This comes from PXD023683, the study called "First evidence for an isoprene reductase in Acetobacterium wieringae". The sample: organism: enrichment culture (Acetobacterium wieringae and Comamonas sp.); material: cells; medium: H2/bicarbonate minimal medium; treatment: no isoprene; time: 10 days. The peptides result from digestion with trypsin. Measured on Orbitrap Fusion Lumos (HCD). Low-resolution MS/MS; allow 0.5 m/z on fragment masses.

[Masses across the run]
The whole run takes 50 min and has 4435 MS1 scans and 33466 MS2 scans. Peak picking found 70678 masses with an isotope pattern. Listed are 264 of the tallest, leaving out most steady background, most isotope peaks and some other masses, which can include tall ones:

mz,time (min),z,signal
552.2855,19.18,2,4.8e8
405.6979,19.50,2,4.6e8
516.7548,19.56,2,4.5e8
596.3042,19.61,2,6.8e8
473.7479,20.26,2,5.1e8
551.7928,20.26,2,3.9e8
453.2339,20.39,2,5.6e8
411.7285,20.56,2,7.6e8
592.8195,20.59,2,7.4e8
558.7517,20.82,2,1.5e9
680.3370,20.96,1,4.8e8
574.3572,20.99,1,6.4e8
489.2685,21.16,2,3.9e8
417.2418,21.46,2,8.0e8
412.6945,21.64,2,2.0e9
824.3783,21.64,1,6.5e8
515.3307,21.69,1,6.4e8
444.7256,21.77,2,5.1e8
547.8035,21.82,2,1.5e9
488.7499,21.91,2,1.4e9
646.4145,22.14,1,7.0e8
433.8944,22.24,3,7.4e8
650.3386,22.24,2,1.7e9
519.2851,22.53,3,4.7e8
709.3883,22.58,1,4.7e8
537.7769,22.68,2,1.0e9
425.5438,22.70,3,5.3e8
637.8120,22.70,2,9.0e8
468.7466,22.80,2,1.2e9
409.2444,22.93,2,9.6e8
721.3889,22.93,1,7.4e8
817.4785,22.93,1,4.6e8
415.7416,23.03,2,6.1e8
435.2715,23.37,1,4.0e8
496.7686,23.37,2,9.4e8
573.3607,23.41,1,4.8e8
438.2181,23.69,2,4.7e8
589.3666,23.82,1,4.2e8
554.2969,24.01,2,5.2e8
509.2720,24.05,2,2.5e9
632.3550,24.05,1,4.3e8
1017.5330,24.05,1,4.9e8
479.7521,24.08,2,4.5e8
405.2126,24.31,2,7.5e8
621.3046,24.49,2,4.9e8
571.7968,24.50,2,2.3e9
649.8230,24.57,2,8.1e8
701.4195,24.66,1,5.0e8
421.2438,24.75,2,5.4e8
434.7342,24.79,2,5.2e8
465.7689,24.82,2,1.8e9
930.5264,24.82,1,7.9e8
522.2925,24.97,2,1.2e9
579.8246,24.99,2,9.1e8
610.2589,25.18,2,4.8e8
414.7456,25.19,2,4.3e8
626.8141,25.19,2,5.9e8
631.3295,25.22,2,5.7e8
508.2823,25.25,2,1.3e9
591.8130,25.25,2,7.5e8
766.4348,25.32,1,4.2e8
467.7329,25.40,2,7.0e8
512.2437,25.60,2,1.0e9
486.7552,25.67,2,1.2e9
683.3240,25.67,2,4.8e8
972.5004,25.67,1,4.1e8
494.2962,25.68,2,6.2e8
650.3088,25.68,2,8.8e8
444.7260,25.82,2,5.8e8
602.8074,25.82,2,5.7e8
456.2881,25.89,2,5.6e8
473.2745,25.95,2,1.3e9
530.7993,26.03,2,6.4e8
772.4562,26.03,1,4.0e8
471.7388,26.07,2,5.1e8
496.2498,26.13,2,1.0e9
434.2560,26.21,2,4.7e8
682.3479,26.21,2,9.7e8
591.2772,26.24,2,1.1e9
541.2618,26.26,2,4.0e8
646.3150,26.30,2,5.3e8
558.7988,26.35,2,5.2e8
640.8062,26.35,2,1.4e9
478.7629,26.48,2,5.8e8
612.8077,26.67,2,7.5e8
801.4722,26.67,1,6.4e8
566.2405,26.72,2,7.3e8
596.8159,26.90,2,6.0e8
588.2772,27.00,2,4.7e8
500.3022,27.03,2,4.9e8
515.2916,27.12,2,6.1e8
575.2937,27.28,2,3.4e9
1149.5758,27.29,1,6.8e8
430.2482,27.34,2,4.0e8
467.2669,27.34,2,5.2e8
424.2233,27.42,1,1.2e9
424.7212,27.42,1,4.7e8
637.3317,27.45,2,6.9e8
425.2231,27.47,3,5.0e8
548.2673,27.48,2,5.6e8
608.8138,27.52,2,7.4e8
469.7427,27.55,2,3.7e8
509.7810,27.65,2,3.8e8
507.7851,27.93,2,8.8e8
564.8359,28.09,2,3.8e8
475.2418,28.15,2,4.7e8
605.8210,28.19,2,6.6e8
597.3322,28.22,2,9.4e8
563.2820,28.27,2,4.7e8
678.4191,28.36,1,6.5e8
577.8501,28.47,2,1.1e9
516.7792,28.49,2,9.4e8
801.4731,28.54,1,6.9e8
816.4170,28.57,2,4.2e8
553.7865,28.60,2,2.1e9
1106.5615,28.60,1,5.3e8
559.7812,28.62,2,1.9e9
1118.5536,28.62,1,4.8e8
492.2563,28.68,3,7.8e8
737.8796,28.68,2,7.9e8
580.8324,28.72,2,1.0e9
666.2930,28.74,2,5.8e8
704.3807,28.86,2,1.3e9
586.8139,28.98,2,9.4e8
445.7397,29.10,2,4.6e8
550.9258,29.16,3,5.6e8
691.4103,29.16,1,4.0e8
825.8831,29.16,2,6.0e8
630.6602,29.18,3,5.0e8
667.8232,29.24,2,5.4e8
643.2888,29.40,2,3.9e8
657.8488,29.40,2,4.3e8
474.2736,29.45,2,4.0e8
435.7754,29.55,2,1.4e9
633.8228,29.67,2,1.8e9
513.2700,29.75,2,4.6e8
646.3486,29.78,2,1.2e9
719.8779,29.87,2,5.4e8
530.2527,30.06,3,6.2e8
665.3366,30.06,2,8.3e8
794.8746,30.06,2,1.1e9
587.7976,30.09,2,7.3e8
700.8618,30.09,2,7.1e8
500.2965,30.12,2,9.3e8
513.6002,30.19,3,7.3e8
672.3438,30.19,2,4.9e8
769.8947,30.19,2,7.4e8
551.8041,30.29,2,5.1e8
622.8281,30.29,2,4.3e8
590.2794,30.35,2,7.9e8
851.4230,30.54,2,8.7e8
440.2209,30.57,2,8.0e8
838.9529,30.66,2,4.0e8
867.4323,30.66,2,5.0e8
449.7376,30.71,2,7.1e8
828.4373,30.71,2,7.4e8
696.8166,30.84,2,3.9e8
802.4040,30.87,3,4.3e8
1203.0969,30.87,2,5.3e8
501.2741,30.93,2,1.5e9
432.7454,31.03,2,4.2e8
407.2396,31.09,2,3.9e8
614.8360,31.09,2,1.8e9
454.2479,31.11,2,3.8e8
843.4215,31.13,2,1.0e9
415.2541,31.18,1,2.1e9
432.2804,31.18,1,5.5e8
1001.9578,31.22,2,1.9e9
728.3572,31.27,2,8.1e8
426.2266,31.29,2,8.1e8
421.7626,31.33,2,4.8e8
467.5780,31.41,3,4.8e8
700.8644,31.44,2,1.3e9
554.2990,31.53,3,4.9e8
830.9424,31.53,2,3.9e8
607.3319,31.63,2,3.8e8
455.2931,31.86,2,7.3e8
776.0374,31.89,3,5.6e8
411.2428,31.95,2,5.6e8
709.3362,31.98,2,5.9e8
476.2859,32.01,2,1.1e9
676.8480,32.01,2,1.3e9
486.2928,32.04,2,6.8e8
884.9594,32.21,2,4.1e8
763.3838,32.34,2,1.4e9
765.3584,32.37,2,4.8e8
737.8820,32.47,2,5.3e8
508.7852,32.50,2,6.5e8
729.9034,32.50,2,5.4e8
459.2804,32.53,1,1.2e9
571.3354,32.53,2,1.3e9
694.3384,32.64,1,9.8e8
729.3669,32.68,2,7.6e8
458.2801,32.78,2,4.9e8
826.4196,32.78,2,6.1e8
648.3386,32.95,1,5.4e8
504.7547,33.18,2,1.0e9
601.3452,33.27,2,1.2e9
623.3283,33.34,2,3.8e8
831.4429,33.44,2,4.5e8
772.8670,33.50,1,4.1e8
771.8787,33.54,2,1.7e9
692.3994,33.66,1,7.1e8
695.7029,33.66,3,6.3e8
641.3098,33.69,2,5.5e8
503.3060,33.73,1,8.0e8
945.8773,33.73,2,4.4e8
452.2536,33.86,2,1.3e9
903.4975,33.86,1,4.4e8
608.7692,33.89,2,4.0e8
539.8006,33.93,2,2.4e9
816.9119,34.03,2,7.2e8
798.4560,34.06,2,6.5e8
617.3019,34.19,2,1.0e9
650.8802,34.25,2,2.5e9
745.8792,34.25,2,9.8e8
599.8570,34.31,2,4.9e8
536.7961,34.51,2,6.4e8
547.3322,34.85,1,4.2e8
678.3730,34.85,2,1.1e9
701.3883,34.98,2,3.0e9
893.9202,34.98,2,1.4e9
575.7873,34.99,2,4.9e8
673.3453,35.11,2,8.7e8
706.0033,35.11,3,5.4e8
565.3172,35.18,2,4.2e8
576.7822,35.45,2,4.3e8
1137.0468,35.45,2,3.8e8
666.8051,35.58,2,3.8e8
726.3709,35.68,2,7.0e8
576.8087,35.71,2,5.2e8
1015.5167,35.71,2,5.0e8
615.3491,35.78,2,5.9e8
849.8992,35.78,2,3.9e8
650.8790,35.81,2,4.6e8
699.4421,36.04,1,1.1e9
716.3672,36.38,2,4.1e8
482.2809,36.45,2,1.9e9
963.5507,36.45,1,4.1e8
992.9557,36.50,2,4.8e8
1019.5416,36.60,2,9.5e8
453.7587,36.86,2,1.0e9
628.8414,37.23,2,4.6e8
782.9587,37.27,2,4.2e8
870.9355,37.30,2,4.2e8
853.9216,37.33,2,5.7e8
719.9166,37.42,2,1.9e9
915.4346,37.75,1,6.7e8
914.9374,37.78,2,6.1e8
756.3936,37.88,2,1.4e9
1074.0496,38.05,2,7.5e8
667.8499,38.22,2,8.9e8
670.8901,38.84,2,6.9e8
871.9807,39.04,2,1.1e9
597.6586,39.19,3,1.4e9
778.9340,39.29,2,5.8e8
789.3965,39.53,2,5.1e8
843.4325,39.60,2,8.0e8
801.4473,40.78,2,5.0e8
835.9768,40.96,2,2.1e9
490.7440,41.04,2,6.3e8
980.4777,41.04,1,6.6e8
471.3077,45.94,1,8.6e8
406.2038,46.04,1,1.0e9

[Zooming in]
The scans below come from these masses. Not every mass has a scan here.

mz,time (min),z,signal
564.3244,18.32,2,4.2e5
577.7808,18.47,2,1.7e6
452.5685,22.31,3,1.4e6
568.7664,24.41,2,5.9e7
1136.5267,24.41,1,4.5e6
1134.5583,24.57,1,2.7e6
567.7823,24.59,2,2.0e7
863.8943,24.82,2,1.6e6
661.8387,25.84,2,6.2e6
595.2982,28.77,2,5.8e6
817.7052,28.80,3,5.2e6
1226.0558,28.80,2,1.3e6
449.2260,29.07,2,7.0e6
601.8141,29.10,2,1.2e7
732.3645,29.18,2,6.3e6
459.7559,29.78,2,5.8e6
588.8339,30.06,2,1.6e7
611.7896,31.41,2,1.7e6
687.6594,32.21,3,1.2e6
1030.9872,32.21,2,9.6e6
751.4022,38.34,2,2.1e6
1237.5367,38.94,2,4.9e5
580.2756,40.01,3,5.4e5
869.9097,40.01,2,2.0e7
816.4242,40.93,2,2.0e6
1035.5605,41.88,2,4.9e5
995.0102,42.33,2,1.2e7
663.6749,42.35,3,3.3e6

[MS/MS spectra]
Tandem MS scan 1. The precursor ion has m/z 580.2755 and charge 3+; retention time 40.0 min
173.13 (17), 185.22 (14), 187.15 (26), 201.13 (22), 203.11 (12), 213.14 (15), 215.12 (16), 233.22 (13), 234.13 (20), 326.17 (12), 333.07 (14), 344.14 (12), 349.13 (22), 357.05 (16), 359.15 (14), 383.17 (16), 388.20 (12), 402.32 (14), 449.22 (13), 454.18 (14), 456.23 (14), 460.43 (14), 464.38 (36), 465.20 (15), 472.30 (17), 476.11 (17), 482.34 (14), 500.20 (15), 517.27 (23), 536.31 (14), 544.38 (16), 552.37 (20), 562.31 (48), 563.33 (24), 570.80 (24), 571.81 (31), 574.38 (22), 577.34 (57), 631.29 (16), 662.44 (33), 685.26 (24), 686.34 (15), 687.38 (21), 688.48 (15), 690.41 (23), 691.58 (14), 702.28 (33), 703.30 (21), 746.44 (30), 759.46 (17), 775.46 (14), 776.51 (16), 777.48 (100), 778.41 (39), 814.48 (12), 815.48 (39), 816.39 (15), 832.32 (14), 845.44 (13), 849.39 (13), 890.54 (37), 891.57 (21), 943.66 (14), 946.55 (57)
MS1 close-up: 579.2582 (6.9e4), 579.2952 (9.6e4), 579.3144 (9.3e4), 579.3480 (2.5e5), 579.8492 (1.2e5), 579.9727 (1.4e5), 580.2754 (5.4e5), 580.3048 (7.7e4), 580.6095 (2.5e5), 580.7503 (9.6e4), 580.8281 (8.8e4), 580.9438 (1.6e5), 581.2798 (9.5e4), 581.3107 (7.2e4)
Peak identities: 234.13 y2, 349.13 y3, 464.38 y4, 577.34 y5, 690.41 y6, 777.48 y7, 890.54 y8, 203.11 b2, 517.27 b5, 631.29 b6, 702.28 b7, 849.39 b8, 759.46 y7-H2O, 500.20 b5-NH3, 685.26 b7-NH3, 574.38 precursor-H2O+++, 465.20 y4 M+1, 778.41 y7 M+1, 891.57 y8 M+1
Sequences that fit:
#1 SDENANAFISLLDDSK (prob. 99%)

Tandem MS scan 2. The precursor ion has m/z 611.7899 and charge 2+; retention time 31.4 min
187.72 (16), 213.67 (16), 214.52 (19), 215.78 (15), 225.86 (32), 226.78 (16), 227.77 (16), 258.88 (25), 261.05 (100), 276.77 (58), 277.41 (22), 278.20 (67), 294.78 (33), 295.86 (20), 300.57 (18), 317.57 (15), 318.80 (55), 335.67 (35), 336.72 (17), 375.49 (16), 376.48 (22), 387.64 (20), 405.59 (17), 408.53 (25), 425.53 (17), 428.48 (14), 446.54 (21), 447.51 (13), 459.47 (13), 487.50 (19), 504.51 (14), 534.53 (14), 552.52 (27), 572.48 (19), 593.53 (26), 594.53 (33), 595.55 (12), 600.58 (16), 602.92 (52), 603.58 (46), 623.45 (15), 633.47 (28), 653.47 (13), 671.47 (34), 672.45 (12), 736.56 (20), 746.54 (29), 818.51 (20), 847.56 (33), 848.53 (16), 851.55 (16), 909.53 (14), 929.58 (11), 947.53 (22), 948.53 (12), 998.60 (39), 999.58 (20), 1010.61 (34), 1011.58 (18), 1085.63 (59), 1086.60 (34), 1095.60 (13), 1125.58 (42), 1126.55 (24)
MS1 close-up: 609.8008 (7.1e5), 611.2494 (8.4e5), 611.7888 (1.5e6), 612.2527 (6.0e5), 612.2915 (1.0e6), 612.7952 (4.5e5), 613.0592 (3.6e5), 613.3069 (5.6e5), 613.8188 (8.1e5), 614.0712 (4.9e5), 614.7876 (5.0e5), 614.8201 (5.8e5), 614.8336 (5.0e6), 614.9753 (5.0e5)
Peak identities: 552.52 y4, 623.45 y5, 736.56 y6, 851.55 y7, 998.60 y8, 1085.63 y9, 487.50 b4, 600.58 b5, 671.47 b6, 818.51 b7, 947.53 b8, 653.47 b6-H2O, 929.58 b8-H2O, 602.92 precursor-H2O++, 672.45 b6 M+1, 948.53 b8 M+1, 999.58 y8 M+1, 1086.60 y9 M+1
Sequences that fit:
#1 HSFDLAFEEK (prob. 99%)

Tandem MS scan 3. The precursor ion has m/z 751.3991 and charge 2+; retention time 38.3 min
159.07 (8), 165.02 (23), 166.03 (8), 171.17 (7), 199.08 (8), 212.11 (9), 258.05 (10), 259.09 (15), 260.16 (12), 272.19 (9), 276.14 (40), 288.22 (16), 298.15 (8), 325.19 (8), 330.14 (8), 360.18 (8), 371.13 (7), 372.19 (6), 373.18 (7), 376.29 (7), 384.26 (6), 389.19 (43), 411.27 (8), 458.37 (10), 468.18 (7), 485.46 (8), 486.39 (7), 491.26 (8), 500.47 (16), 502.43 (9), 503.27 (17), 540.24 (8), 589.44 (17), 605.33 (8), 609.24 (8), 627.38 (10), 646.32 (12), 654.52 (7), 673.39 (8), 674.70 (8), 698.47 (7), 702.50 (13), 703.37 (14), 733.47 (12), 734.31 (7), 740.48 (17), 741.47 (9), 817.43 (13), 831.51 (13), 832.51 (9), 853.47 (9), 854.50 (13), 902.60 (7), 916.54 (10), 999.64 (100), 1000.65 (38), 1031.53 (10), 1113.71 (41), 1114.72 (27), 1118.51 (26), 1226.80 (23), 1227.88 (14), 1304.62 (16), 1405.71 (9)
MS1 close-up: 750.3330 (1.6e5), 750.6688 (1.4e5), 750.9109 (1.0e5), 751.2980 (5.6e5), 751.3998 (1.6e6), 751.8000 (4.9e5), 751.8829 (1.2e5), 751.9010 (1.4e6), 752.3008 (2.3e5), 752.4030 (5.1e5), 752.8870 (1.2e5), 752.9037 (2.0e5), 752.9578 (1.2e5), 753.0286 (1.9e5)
Peak identities: 502.43 y4, 589.44 y5, 702.50 y6, 831.51 y7, 902.60 y8, 999.64 y9, 500.47 y9++, 1113.71 y10, 1226.80 y11, 276.14 b2, 389.19 b3, 503.27 b4, 258.05 b2-H2O, 259.09 b2-NH3, 371.13 b3-H2O, 832.51 y7 M+1, 1000.65 y9 M+1, 1114.72 y10 M+1, 1227.88 y11 M+1
Sequences that fit:
#1 M[Oxidation]QLNPAEISELIK (prob. 99%)

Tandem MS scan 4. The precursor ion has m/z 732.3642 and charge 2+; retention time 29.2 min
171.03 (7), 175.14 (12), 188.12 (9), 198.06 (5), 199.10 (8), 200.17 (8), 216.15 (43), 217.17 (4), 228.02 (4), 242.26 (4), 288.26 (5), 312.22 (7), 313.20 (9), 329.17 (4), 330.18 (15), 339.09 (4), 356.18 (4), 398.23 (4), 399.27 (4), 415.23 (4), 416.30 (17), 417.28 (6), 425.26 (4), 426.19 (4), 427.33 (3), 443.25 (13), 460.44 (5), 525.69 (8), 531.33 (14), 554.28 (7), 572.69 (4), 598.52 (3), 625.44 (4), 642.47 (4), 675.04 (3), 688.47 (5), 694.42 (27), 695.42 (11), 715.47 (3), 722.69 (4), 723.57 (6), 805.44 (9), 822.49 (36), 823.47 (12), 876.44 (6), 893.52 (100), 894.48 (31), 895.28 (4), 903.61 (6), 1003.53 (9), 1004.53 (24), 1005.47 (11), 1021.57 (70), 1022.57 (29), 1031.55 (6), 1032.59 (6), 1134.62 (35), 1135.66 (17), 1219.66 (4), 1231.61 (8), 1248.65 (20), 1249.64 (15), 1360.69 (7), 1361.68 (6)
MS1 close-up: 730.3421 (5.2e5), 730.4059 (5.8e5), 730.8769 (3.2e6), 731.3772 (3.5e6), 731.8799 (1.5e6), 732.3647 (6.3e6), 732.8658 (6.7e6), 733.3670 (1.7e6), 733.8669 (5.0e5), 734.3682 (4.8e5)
Peak identities: 175.14 y1, 288.26 y2, 416.30 y3, 531.33 y4, 694.42 y5, 822.49 y6, 893.52 y7, 1021.57 y8, 1134.62 y9, 1248.65 y10, 216.15 b2, 330.18 b3, 443.25 b4, 642.47 b6, 398.23 y3-H2O, 805.44 y6-NH3, 876.44 y7-NH3, 1003.53 y8-H2O, 1004.53 y8-NH3, 1231.61 y10-NH3, 198.06 b2-H2O, 199.10 b2-NH3, 312.22 b3-H2O, 313.20 b3-NH3, 425.26 b4-H2O, 554.28 b5-NH3, 1031.55 b9-NH3, 188.12 a2, 415.23 a4, 723.57 precursor-H2O++, 417.28 y3 M+1, 695.42 y5 M+1, 823.47 y6 M+1, 894.48 y7 M+1, 1005.47 y8-NH3 M+1, 1022.57 y8 M+1, 1135.66 y9 M+1, 1249.64 y10 M+1
Sequences that fit:
#1 NTNLQAQYDQLR (prob. 99%)

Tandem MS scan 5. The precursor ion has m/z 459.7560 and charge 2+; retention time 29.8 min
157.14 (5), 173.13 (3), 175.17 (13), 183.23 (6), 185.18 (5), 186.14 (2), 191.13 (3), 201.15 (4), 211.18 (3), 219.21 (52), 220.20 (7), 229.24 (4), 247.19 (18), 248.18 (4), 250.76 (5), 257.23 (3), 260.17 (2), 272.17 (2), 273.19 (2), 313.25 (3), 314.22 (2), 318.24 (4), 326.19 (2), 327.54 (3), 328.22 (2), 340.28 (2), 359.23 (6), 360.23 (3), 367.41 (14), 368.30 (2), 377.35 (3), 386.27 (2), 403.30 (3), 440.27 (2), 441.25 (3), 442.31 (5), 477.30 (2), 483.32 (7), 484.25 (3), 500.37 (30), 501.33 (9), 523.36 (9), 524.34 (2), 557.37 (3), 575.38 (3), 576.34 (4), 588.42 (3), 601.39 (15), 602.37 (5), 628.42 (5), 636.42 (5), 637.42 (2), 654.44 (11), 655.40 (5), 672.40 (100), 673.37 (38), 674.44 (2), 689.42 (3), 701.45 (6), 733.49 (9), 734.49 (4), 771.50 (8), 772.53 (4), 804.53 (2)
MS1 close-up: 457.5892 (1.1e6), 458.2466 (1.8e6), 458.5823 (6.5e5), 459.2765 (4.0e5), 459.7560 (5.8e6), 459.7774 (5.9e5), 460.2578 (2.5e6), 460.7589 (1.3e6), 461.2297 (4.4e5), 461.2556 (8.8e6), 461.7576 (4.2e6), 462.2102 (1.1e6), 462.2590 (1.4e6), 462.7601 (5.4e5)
Peak identities: 175.17 y1, 403.30 y3, 500.37 y4, 601.39 y5, 672.40 y6, 771.50 y7, 247.19 b2, 318.24 b3, 157.14 y1-H2O, 272.17 y2-H2O, 273.19 y2-NH3, 386.27 y3-NH3, 483.32 y4-NH3, 654.44 y6-H2O, 229.24 b2-H2O, 219.21 a2, 484.25 y4-NH3 M+1, 501.33 y4 M+1, 602.37 y5 M+1, 673.37 y6 M+1, 772.53 y7 M+1
Sequences that fit:
#1 FVATPLDR (prob. 99%)

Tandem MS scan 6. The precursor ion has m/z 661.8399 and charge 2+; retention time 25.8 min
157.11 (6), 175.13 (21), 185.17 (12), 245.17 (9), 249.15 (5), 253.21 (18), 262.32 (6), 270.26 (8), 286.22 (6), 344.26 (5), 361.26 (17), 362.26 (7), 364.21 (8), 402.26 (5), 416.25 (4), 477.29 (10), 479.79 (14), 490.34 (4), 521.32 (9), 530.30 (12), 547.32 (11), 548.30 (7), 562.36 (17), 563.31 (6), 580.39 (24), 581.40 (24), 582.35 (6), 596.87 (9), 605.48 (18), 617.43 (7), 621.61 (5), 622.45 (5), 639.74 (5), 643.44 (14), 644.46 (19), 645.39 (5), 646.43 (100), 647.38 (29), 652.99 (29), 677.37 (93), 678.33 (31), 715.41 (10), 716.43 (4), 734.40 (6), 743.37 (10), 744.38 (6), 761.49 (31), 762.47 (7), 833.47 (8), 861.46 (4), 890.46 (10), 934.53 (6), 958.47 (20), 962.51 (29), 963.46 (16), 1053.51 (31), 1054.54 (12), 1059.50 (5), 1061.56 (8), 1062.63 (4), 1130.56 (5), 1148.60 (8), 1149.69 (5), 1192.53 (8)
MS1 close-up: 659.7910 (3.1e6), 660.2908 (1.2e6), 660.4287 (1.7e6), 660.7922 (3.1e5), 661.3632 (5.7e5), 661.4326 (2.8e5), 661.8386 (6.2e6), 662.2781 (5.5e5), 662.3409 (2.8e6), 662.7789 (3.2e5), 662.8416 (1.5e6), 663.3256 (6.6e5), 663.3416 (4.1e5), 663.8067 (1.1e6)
Peak identities: 175.13 y1, 262.32 y2, 361.26 y3, 490.34 y4, 646.43 y6, 761.49 y7, 890.46 y8, 1053.51 y9, 605.48 y10++, 270.26 b2, 562.36 b4, 677.37 b5, 734.40 b6, 833.47 b7, 962.51 b8, 1061.56 b9, 1148.60 b10, 157.11 y1-H2O, 245.17 y2-NH3, 344.26 y3-NH3, 286.22 y5-H2O++, 743.37 y7-H2O, 1192.53 y10-NH3, 253.21 b2-NH3, 416.25 b3-NH3, 1130.56 b10-H2O, 934.53 a8, 652.99 precursor-H2O++, 563.31 b4 M+1, 647.38 y6 M+1, 678.33 b5 M+1, 762.47 y7 M+1, 963.46 b8 M+1, 1054.54 y9 M+1, 1062.63 b9 M+1, 1149.69 b10 M+1
Sequences that fit:
#1 IRYEN[Deamidated]GVEVSR (prob. 99%)

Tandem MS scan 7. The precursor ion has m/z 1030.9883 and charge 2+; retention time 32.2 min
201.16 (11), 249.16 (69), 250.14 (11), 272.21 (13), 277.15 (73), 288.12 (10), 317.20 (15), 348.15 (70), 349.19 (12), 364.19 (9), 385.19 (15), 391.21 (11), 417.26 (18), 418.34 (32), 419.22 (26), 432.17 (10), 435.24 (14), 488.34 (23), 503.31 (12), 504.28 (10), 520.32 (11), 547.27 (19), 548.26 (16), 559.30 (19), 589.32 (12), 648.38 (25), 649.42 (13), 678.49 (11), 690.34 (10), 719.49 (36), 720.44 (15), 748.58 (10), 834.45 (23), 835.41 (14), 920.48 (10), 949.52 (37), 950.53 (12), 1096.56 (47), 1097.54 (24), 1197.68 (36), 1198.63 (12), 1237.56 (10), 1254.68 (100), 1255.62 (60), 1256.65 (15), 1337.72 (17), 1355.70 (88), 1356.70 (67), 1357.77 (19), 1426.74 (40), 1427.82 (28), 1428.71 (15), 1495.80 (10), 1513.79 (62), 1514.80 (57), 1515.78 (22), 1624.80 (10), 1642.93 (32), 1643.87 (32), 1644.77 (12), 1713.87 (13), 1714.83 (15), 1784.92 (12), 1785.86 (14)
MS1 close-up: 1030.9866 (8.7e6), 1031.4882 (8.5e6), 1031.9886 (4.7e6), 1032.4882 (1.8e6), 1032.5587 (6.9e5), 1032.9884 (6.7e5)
Peak identities: 317.20 y3, 418.34 y4, 547.27 y5, 648.38 y6, 719.49 y7, 834.45 y8, 949.52 y9, 1096.56 y10, 1197.68 y11, 1254.68 y12, 1355.70 y13, 1426.74 y14, 1513.79 y15, 1642.93 y16, 1713.87 y17, 1784.92 y18, 277.15 b2, 348.15 b3, 1237.56 y12-NH3, 1337.72 y13-H2O, 1495.80 y15-H2O, 748.58 y15-H2O++, 1624.80 y16-H2O, 249.16 a2, 520.32 a5, 678.49 y13++ or a7, 649.42 y6 M+1, 720.44 y7 M+1, 835.41 y8 M+1, 950.53 y9 M+1, 1097.54 y10 M+1, 1198.63 y11 M+1, 1255.62 y12 M+1, 1356.70 y13 M+1, 1427.82 y14 M+1, 1714.83 y17 M+1, 1785.86 y18 M+1
Sequences that fit:
#1 YLAAESATGTFDDATETAVK (prob. 99%)

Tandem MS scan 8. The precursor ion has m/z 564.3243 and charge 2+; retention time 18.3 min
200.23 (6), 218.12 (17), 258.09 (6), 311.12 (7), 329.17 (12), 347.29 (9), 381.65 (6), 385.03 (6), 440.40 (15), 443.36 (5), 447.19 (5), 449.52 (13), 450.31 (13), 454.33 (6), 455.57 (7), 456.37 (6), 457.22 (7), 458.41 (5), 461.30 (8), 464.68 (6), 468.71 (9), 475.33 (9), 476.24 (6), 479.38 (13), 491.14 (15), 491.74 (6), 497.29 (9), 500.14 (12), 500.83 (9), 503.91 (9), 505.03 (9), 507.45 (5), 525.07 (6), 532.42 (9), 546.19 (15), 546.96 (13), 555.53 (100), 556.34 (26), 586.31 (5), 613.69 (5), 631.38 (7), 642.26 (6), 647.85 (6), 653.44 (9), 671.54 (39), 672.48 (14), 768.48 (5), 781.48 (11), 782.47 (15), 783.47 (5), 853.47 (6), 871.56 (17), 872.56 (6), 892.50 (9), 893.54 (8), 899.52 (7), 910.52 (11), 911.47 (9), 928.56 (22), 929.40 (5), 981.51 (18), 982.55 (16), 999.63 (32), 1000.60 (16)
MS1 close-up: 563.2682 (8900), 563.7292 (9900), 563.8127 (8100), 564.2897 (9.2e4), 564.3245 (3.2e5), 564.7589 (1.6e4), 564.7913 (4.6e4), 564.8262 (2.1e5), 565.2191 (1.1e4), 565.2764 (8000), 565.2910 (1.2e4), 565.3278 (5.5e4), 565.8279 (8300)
Peak identities: 218.12 y2, 347.29 y3, 475.33 y4, 671.54 y6, 928.56 y8, 999.63 y9, 329.17 b3, 457.22 b4, 781.48 b7, 910.52 b8, 981.51 b9, 782.47 y7-NH3, 311.12 b3-H2O, 892.50 b8-H2O, 653.44 b6 or y6-H2O, 555.53 precursor-H2O++, 672.48 y6 M+1, 783.47 y7-NH3 M+1, 929.40 y8 M+1, 1000.60 y9 M+1
Sequences that fit:
#1 KAEQPVKEAK (prob. 99%)

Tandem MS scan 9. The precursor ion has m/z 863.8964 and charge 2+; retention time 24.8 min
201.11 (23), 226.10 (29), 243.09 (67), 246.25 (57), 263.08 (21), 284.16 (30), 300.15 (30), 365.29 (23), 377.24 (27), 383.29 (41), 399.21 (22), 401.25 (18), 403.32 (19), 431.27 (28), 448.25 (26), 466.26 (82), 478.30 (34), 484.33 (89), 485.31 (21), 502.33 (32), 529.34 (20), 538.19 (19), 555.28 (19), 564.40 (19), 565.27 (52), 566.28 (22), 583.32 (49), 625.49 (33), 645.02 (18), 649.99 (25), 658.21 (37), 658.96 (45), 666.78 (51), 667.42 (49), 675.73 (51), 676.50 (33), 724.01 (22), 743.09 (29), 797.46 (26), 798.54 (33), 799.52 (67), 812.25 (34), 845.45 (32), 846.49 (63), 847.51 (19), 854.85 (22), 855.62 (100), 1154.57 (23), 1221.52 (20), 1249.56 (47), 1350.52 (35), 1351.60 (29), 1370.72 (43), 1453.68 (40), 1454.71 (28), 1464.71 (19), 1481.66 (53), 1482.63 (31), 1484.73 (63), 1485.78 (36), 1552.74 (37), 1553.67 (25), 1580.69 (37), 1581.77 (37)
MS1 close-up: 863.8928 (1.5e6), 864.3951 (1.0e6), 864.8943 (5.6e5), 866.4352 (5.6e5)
Peak identities: 246.25 y2, 377.24 y3, 478.30 y4, 1154.57 y9, 1370.72 y11, 1484.73 y12, 743.09 y12++, 243.09 b2, 1249.56 b10, 625.49 b10++, 1350.52 b11, 1481.66 b12, 1580.69 b13, 226.10 b2-NH3, 555.28 b5-H2O, 1464.71 b12-NH3, 1221.52 a10, 854.85 precursor-H2O++, 1351.60 b11 M+1, 1482.63 b12 M+1, 1485.78 y12 M+1, 1581.77 b13 M+1
Sequences that fit:
#1 NQNSENNRYETMVK (prob. 99%)

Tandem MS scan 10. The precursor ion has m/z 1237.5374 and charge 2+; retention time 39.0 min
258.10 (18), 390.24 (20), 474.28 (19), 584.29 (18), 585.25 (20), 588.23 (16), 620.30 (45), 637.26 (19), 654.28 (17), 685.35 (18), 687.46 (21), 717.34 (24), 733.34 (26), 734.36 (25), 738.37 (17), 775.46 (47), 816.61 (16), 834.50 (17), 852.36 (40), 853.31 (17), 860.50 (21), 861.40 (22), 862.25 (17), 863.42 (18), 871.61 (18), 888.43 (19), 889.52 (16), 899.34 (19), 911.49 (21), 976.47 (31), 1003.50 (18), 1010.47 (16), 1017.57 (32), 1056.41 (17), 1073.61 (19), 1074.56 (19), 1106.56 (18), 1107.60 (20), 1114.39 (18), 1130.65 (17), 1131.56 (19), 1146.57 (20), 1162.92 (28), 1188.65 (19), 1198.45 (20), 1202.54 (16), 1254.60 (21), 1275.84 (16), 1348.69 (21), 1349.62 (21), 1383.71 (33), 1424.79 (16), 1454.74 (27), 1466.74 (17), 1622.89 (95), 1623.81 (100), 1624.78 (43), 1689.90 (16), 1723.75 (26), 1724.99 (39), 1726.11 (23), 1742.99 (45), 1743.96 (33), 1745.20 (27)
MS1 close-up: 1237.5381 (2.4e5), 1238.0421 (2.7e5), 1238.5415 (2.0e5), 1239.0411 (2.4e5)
Peak identities: 390.24 y3, 620.30 y5, 861.40 y7, 976.47 y8, 1107.60 y9, 1254.60 y10, 1383.71 y11, 1454.74 y12, 1622.89 y14, 637.26 b5, 852.36 b7, 258.10 y2-NH3, 1003.50 b9-NH3, 1202.54 b11-H2O, 733.34 b6-H2O or y6, 1723.75 y15 or b15-H2O, 853.31 b7 M+1, 1623.81 y14 M+1
Sequences that fit:
#1 YSQEENTPAAEFMDQLTEDQK (prob. 99%)

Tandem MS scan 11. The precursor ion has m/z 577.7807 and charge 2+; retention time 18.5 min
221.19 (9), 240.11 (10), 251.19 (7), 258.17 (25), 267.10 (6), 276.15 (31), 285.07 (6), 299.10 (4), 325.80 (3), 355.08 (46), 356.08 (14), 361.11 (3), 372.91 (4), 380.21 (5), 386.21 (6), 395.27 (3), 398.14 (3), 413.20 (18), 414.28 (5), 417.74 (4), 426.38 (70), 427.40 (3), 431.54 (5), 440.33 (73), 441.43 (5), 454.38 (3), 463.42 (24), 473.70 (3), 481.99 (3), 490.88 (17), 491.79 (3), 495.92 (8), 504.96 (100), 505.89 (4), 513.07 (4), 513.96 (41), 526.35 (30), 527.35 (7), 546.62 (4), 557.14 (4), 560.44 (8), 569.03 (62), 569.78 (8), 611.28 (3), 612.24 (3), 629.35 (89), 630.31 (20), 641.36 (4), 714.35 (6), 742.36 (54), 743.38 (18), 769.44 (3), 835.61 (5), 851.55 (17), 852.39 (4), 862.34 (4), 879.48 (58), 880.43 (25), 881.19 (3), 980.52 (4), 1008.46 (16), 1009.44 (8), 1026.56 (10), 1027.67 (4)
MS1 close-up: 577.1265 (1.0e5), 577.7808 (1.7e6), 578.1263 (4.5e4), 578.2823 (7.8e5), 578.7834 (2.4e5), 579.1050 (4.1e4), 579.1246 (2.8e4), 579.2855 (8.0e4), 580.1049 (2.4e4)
Peak identities: 276.15 y2, 413.20 y3, 526.35 y4, 641.36 y5, 769.44 y6, 463.42 y7++, 386.21 b4, 629.35 b6, 742.36 b7, 879.48 b8, 440.33 b8++, 1008.46 b9, 504.96 b9++, 258.17 y2-H2O, 395.27 y3-H2O, 611.28 b6-H2O, 862.34 b8-NH3, 495.92 b9-H2O++, 714.35 a7, 569.03 precursor-H2O++, 414.28 y3 M+1, 527.35 y4 M+1, 630.31 b6 M+1, 743.38 b7 M+1, 880.43 b8 M+1, 1009.44 b9 M+1
Sequences that fit:
#1 GGDRQDLHEK (prob. 99%)

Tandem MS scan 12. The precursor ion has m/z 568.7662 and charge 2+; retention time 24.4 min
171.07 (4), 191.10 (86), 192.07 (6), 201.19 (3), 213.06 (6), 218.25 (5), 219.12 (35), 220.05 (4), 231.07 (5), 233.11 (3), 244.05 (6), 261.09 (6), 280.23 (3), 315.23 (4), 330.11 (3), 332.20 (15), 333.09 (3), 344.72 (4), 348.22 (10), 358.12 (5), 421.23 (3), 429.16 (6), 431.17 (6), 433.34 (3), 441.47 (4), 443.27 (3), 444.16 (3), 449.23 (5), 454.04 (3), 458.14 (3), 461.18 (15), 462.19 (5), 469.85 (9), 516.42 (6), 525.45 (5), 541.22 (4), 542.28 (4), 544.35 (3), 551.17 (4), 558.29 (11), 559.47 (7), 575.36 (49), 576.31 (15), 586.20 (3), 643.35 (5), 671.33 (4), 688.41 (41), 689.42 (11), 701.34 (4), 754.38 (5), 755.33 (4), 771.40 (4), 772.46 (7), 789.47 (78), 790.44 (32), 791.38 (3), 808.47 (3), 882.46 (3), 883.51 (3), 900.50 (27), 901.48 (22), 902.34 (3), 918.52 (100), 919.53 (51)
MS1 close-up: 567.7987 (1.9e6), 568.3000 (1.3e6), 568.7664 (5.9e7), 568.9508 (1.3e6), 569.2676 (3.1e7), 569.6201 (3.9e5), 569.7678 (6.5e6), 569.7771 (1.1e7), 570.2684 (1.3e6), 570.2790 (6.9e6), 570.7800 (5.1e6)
Peak identities: 218.25 y2, 332.20 y3, 461.18 y4, 575.36 y5, 688.41 y6, 789.47 y7, 918.52 y8, 219.12 b2, 348.22 b3, 449.23 b4, 315.23 y3-NH3, 443.27 y4-H2O, 558.29 y5-NH3, 771.40 y7-H2O, 772.46 y7-NH3, 900.50 y8-H2O, 330.11 b3-H2O, 431.17 b4-H2O, 544.35 b5-H2O, 191.10 a2, 421.23 a4, 462.19 y4 M+1, 576.31 y5 M+1, 689.42 y6 M+1, 790.44 y7 M+1, 919.53 y8 M+1
Sequences that fit:
#1 SMETLNENAK (prob. 99%)

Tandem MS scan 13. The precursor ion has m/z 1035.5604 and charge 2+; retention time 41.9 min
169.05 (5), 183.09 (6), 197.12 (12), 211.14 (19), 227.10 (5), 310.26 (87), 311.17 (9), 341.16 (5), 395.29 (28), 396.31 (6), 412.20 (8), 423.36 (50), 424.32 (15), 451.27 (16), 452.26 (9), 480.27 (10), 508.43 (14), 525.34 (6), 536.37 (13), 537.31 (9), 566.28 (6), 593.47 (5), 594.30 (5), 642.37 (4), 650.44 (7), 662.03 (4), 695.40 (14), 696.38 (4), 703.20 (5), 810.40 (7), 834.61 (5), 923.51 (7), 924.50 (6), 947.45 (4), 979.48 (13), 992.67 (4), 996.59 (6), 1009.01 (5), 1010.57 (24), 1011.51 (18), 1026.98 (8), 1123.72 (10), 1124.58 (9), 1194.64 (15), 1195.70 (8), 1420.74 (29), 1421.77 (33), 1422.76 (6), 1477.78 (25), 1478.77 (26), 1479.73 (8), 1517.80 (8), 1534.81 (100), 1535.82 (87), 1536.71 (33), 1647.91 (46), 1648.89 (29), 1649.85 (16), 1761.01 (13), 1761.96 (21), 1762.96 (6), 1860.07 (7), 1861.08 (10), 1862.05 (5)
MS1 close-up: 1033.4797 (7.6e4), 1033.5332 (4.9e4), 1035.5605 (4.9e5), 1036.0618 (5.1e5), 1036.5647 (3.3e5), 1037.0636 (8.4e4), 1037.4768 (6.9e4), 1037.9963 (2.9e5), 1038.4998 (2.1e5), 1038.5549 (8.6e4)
Peak identities: 451.27 y3, 566.28 y4, 695.40 y5, 810.40 y6, 923.51 y7, 1010.57 y8, 1123.72 y9, 1194.64 y10, 1420.74 y12, 1477.78 y13, 1534.81 y14, 1647.91 y15, 1761.01 y16, 1860.07 y17, 979.48 y18++, 211.14 b2, 310.26 b3, 423.36 b4, 536.37 b5, 593.47 b6, 650.44 b7, 992.67 y8-H2O, 1517.80 y14-NH3, 183.09 a2, 395.29 a4, 508.43 a5, 424.32 b4 M+1, 696.38 y5 M+1, 1011.51 y8 M+1, 1195.70 y10 M+1, 1478.77 y13 M+1, 1535.82 y14 M+1, 1648.89 y15 M+1
Sequences that fit:
#1 IPVLIGGPEAISLDEDYLR (prob. 99%)

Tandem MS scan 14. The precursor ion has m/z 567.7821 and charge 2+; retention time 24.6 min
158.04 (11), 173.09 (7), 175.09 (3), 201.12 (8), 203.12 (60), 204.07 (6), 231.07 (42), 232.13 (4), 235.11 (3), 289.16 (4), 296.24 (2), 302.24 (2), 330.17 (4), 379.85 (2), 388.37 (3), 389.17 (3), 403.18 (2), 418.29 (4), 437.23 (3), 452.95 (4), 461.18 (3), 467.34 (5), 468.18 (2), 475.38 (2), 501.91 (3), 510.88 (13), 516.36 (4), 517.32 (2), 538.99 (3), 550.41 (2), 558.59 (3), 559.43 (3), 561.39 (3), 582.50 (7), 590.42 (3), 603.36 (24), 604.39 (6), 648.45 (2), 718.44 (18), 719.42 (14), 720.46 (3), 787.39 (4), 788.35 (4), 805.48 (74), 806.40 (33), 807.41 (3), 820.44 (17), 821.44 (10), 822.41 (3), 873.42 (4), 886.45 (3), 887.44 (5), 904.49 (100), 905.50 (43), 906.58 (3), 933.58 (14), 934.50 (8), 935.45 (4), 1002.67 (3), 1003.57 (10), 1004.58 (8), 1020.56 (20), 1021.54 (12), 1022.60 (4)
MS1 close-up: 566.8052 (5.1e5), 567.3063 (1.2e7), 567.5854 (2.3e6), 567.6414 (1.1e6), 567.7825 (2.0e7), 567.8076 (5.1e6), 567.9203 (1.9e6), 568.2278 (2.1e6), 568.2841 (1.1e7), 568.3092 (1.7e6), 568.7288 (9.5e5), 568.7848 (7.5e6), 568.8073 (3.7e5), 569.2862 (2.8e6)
Peak identities: 175.09 y1, 289.16 y2, 388.37 y3, 516.36 y4, 603.36 y5, 718.44 y6, 805.48 y7, 904.49 y8, 1003.57 y9, 231.07 b2, 330.17 b3, 158.04 y1-NH3, 787.39 y7-H2O, 886.45 y8-H2O, 887.44 y8-NH3, 203.12 a2, 604.39 y5 M+1, 806.40 y7 M+1, 905.50 y8 M+1, 1004.58 y9 M+1
Sequences that fit:
#1 MVVSDSQVNR (prob. 99%)

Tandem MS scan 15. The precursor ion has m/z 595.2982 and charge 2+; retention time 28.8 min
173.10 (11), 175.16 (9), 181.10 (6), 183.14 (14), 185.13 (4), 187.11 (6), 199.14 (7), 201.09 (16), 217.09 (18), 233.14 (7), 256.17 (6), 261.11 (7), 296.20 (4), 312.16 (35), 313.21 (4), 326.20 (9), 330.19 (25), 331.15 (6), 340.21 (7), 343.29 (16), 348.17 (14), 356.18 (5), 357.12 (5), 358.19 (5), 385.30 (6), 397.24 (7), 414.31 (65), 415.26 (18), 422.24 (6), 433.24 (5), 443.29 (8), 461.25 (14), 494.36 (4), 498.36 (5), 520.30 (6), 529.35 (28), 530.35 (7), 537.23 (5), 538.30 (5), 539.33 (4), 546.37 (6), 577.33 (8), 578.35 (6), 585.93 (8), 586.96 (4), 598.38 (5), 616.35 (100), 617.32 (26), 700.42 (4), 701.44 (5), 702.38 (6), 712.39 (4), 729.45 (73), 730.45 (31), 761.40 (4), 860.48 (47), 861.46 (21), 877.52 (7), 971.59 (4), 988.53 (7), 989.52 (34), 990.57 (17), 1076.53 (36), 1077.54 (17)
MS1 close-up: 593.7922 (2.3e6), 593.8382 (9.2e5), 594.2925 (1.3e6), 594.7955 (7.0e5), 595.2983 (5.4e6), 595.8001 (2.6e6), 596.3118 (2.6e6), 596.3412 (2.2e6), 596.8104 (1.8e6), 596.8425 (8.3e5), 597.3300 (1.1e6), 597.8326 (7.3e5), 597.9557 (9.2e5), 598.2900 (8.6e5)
Peak identities: 175.16 y1, 343.29 y3, 414.31 y4, 529.35 y5, 616.35 y6, 729.45 y7, 860.48 y8, 989.52 y9, 1076.53 y10, 201.09 b2, 330.19 b3, 461.25 b4, 326.20 y3-NH3, 397.24 y4-NH3, 598.38 y6-H2O, 712.39 y7-NH3, 971.59 y9-H2O, 183.14 b2-H2O, 312.16 b3-H2O, 443.29 b4-H2O, 173.10 a2, 433.24 a4, 546.37 a5, 415.26 y4 M+1, 530.35 y5 M+1, 617.32 y6 M+1, 730.45 y7 M+1, 861.46 y8 M+1, 990.57 y9 M+1, 1077.54 y10 M+1
Sequences that fit:
#1 LSEMLSDAPAR (prob. 99%)

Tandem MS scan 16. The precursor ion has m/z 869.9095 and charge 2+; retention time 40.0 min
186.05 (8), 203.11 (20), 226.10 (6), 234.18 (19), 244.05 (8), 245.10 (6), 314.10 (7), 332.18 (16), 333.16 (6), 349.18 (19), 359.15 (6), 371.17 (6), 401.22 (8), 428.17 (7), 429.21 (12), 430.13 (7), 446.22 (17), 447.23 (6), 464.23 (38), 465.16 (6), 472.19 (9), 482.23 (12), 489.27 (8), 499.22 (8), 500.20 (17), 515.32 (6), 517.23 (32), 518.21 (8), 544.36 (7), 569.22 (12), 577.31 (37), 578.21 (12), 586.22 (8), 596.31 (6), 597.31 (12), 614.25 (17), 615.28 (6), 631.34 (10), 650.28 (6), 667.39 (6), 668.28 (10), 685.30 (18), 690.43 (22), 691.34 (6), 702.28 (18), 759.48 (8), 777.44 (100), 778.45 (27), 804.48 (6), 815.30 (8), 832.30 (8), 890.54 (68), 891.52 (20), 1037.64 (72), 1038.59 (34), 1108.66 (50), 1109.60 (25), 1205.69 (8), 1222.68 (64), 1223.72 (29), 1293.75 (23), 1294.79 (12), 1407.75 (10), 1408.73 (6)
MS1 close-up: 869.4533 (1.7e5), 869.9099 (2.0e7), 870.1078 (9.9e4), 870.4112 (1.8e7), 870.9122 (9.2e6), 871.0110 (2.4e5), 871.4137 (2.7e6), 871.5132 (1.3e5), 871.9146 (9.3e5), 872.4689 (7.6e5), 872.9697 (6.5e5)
The same neutral mass as scan 1, in a different charge state and at about the same time. The peaks in common include that scan's b7, y2, y3, y4, y5, y6, y7 and y8.
Peak identities: 234.18 y2, 349.18 y3, 464.23 y4, 577.31 y5, 690.43 y6, 777.44 y7, 890.54 y8, 1037.64 y9, 1108.66 y10, 1222.68 y11, 1293.75 y12, 1407.75 y13, 203.11 b2, 332.18 b3, 446.22 b4, 517.23 b5, 631.34 b6, 702.28 b7, 759.48 y7-H2O, 1205.69 y11-NH3, 186.05 b2-NH3, 314.10 b3-H2O, 428.17 b4-H2O, 429.21 b4-NH3, 499.22 b5-H2O, 500.20 b5-NH3, 614.25 b6-NH3, 685.30 b7-NH3, 832.30 b8-NH3, 489.27 a5, 465.16 y4 M+1, 518.21 b5 M+1, 578.21 y5 M+1, 615.28 b6-NH3 M+1, 691.34 y6 M+1, 778.45 y7 M+1, 891.52 y8 M+1, 1038.59 y9 M+1, 1109.60 y10 M+1, 1223.72 y11 M+1, 1294.79 y12 M+1, 1408.73 y13 M+1
Sequences that fit:
#1 SDENANAFISLLDDSK (prob. 99%)

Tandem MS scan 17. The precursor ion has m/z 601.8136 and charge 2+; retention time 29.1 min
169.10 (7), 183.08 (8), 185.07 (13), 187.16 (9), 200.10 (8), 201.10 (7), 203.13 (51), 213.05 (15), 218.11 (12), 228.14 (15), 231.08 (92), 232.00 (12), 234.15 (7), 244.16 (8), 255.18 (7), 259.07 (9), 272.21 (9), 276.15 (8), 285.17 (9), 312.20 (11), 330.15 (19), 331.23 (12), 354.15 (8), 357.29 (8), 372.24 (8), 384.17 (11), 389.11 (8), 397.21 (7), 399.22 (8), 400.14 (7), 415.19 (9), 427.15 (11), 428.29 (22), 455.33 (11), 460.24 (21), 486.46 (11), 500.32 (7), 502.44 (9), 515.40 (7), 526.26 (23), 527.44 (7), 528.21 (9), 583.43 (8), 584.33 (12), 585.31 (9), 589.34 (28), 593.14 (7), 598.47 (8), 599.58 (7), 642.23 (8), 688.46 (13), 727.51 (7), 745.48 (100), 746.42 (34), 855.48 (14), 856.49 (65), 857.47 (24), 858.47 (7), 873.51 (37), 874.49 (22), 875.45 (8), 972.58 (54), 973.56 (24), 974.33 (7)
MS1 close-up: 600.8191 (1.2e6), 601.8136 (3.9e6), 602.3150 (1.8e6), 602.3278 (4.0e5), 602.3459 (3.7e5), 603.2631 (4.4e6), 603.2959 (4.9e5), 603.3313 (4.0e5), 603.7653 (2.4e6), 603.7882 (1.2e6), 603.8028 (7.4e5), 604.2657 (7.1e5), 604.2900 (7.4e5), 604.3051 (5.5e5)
Peak identities: 218.11 y2, 331.23 y3, 460.24 y4, 589.34 y5, 688.46 y6, 745.48 y7, 873.51 y8, 972.58 y9, 231.08 b2, 330.15 b3, 515.40 b5, 200.10 y2-H2O, 727.51 y7-H2O, 855.48 y8-H2O, 856.49 y8-NH3, 213.05 b2-H2O, 312.20 b3-H2O, 203.13 a2, 746.42 y7 M+1, 857.47 y8-NH3 M+1, 874.49 y8 M+1, 973.56 y9 M+1
Sequences that fit:
#1 TEVQGVEELAK (prob. 90%)

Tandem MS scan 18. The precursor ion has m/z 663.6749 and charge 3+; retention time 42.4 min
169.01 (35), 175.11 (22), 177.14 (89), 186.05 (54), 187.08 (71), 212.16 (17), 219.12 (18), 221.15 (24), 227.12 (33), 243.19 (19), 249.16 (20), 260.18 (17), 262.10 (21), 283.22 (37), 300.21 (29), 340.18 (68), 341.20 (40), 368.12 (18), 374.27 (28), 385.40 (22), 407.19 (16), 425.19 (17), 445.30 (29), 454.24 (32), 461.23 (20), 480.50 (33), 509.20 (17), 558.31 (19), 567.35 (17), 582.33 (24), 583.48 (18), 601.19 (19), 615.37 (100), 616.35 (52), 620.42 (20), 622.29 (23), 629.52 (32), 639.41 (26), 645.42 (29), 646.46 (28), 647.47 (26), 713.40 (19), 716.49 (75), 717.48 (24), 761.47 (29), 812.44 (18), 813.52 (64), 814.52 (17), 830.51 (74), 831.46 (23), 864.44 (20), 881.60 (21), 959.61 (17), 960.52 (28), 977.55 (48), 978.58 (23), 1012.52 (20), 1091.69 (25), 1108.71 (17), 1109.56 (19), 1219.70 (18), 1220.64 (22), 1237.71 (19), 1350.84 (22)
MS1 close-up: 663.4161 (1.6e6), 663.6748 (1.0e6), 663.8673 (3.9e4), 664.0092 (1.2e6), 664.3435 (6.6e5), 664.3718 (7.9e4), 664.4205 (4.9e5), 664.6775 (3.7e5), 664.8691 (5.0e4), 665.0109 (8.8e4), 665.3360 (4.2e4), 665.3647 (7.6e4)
Peak identities: 260.18 y2, 374.27 y3, 445.30 y4, 558.31 y5, 615.37 y6, 716.49 y7, 830.51 y8, 977.55 y9, 1108.71 y10, 1237.71 y11, 1350.84 y12, 186.05 b2, 300.21 b3, 639.41 b6, 881.60 b8, 1012.52 b9, 243.19 y2-NH3, 812.44 y8-H2O, 960.52 y9-NH3, 1220.64 y11-NH3, 509.20 b5-NH3, 622.29 b6-NH3, 864.44 b8-NH3, 616.35 y6 M+1, 717.48 y7 M+1, 831.46 y8 M+1, 978.58 y9 M+1
Sequences that fit:
#1 GQNPELIEMFNTGLANLK (prob. 99%)

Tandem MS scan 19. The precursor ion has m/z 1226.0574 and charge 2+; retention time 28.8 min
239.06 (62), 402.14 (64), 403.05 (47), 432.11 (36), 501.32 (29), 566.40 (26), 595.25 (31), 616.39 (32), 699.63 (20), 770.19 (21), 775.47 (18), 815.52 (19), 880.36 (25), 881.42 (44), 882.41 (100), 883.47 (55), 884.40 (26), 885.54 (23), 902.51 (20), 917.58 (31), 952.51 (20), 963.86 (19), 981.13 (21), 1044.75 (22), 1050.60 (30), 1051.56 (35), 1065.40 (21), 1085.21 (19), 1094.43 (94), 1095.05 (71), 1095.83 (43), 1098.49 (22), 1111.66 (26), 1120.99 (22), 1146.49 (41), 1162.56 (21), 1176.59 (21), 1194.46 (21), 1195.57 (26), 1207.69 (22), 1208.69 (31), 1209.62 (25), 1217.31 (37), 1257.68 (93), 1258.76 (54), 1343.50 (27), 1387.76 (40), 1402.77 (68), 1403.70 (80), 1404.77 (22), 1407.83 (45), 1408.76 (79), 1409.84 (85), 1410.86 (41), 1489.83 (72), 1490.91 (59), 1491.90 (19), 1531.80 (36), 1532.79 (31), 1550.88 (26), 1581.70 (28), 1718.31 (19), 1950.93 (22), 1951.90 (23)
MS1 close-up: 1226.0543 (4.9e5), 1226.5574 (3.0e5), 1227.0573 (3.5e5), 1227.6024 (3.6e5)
Peak identities: 815.52 y6, 1257.68 y10, 775.47 y12++, 1950.93 y16, 239.06 b2, 402.14 b3, 501.32 b4, 616.39 b5, 902.51 b8, 1065.40 b9, 1194.46 b10, 770.19 b7-H2O, 1176.59 b10-H2O, 1217.31 precursor-H2O++, 1258.76 y10 M+1, 1951.90 y16 M+1
Sequences that fit:
#1 THYVDTANYEPEDTTKFEYK (prob. 90%)

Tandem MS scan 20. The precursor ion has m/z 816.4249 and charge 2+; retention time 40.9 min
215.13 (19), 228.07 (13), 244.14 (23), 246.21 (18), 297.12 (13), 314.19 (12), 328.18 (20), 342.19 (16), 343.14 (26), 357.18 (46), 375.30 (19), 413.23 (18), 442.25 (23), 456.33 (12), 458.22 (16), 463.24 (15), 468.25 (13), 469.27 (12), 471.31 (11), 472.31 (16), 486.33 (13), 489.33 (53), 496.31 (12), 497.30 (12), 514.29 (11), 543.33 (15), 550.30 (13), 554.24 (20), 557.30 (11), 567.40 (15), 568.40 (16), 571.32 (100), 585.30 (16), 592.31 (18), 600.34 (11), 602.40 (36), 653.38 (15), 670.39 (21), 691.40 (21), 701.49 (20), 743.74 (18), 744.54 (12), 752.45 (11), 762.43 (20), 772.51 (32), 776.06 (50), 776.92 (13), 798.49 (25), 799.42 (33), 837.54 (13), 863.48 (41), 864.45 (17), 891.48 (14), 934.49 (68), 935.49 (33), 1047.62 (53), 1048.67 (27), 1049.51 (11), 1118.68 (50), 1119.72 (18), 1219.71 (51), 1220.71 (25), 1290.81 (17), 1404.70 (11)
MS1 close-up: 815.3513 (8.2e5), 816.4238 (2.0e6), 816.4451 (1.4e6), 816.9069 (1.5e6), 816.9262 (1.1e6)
Peak identities: 463.24 y4, 592.31 y5, 691.40 y6, 762.43 y7, 863.48 y8, 934.49 y9, 1047.62 y10, 1118.68 y11, 1219.71 y12, 1290.81 y13, 1404.70 y14, 228.07 b3, 342.19 b4, 413.23 b5, 514.29 b6, 585.30 b7, 496.31 b6-H2O, 497.30 b6-NH3, 567.40 b7-H2O, 568.40 b7-NH3, 314.19 a4, 486.33 a6, 557.30 a7, 670.39 a8, 752.45 b9-NH3 or y15++, 864.45 y8 M+1, 935.49 y9 M+1, 1048.67 y10 M+1, 1119.72 y11 M+1, 1220.71 y12 M+1
Sequences that fit:
#1 AGVNATALATAVENAMK (prob. 99%)

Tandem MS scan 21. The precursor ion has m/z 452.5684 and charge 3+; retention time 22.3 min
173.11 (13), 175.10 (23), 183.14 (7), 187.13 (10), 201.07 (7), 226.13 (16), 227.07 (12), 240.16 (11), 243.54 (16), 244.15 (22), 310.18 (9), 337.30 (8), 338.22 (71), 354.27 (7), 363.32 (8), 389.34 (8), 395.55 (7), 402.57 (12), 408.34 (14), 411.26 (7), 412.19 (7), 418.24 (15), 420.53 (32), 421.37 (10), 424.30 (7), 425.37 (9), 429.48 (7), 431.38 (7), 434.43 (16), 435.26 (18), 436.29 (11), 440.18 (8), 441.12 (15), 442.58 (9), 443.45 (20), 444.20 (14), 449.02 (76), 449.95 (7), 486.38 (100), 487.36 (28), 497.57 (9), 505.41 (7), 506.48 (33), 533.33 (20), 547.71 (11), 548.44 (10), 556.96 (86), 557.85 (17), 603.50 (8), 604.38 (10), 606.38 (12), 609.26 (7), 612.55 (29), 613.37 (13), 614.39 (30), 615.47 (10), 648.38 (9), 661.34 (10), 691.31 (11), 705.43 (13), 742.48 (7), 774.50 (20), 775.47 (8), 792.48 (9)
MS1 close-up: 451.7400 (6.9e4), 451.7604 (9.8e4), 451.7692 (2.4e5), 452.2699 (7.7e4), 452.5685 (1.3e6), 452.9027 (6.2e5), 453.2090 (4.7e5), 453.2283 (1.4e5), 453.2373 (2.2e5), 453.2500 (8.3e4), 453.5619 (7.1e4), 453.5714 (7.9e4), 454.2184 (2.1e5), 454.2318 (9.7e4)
Peak identities: 175.10 y1, 389.34 y3, 486.38 y4, 420.53 y7++, 449.02 y8++, 506.48 y9++, 338.22 y9+++, 556.96 y10++, 244.15 b2, 411.26 y7-H2O++, 226.13 b2-H2O, 614.39 y5 or b6, 487.36 y4 M+1
Sequences that fit:
#1 DQTDGPQKPLTR (prob. 99%)

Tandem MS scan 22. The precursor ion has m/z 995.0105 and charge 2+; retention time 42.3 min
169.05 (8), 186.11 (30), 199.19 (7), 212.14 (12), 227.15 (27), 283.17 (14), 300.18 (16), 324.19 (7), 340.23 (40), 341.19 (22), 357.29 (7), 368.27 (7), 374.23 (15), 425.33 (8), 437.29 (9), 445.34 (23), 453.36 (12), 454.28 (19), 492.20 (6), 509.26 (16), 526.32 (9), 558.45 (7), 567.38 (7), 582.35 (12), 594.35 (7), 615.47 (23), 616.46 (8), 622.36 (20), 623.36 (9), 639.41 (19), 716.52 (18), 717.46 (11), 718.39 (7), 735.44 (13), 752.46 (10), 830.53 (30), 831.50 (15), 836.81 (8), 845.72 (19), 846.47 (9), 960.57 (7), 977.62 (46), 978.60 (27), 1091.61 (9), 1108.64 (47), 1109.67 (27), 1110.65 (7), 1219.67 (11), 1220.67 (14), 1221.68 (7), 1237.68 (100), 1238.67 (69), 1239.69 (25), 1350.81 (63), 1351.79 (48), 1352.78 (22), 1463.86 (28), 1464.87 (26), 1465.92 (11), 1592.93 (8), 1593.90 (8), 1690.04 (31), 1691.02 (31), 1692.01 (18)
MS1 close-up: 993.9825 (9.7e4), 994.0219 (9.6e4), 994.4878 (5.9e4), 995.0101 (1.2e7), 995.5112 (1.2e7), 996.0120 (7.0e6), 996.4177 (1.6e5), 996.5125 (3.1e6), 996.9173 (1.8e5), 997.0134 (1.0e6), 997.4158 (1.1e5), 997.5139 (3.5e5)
Same neutral mass as scan 18, at another charge and at about the same time. The peaks in common include that scan's y5, y6, y7, y8, y9, y10, y11 and y12.
Peak identities: 374.23 y3, 445.34 y4, 558.45 y5, 615.47 y6, 716.52 y7, 830.53 y8, 977.62 y9, 1108.64 y10, 1237.68 y11, 1350.81 y12, 1463.86 y13, 1592.93 y14, 1690.04 y15, 845.72 y15++, 186.11 b2, 300.18 b3, 526.32 b5, 639.41 b6, 752.46 b7, 357.29 y3-NH3, 960.57 y9-NH3, 1091.61 y10-NH3, 1219.67 y11-H2O, 1220.67 y11-NH3, 169.05 b2-NH3, 283.17 b3-NH3, 509.26 b5-NH3, 622.36 b6-NH3, 735.44 b7-NH3, 616.46 y6 M+1, 623.36 b6-NH3 M+1, 717.46 y7 M+1, 831.50 y8 M+1, 978.60 y9 M+1, 1109.67 y10 M+1, 1221.68 y11-NH3 M+1, 1238.67 y11 M+1, 1351.79 y12 M+1, 1464.87 y13 M+1, 1593.90 y14 M+1, 1691.02 y15 M+1
Sequences that fit:
#1 GQNPELIEMFNTGLANLK (prob. 99%)

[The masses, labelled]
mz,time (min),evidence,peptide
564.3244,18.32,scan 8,KAEQPVKEAK
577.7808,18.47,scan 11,GGDRQDLHEK
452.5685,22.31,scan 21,DQTDGPQKPLTR
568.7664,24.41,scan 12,SMETLNENAK
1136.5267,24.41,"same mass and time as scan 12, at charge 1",SMETLNENAK
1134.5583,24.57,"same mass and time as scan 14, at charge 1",MVVSDSQVNR
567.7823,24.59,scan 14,MVVSDSQVNR
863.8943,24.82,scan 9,NQNSENNRYETMVK
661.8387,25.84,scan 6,IRYEN[Deamidated]GVEVSR
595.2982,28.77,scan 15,LSEMLSDAPAR
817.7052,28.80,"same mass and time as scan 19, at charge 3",THYVDTANYEPEDTTKFEYK
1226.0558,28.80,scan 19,THYVDTANYEPEDTTKFEYK
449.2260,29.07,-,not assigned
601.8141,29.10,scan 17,TEVQGVEELAK
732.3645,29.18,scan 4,NTNLQAQYDQLR
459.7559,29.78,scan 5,FVATPLDR
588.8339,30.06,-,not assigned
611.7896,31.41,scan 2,HSFDLAFEEK
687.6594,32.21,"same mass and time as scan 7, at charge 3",YLAAESATGTFDDATETAVK
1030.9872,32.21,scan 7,YLAAESATGTFDDATETAVK
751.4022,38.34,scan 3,M[Oxidation]QLNPAEISELIK
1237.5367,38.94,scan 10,YSQEENTPAAEFMDQLTEDQK
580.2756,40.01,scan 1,SDENANAFISLLDDSK
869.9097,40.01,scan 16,SDENANAFISLLDDSK
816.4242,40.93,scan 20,AGVNATALATAVENAMK
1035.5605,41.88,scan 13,IPVLIGGPEAISLDEDYLR
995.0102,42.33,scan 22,GQNPELIEMFNTGLANLK
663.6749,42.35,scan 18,GQNPELIEMFNTGLANLK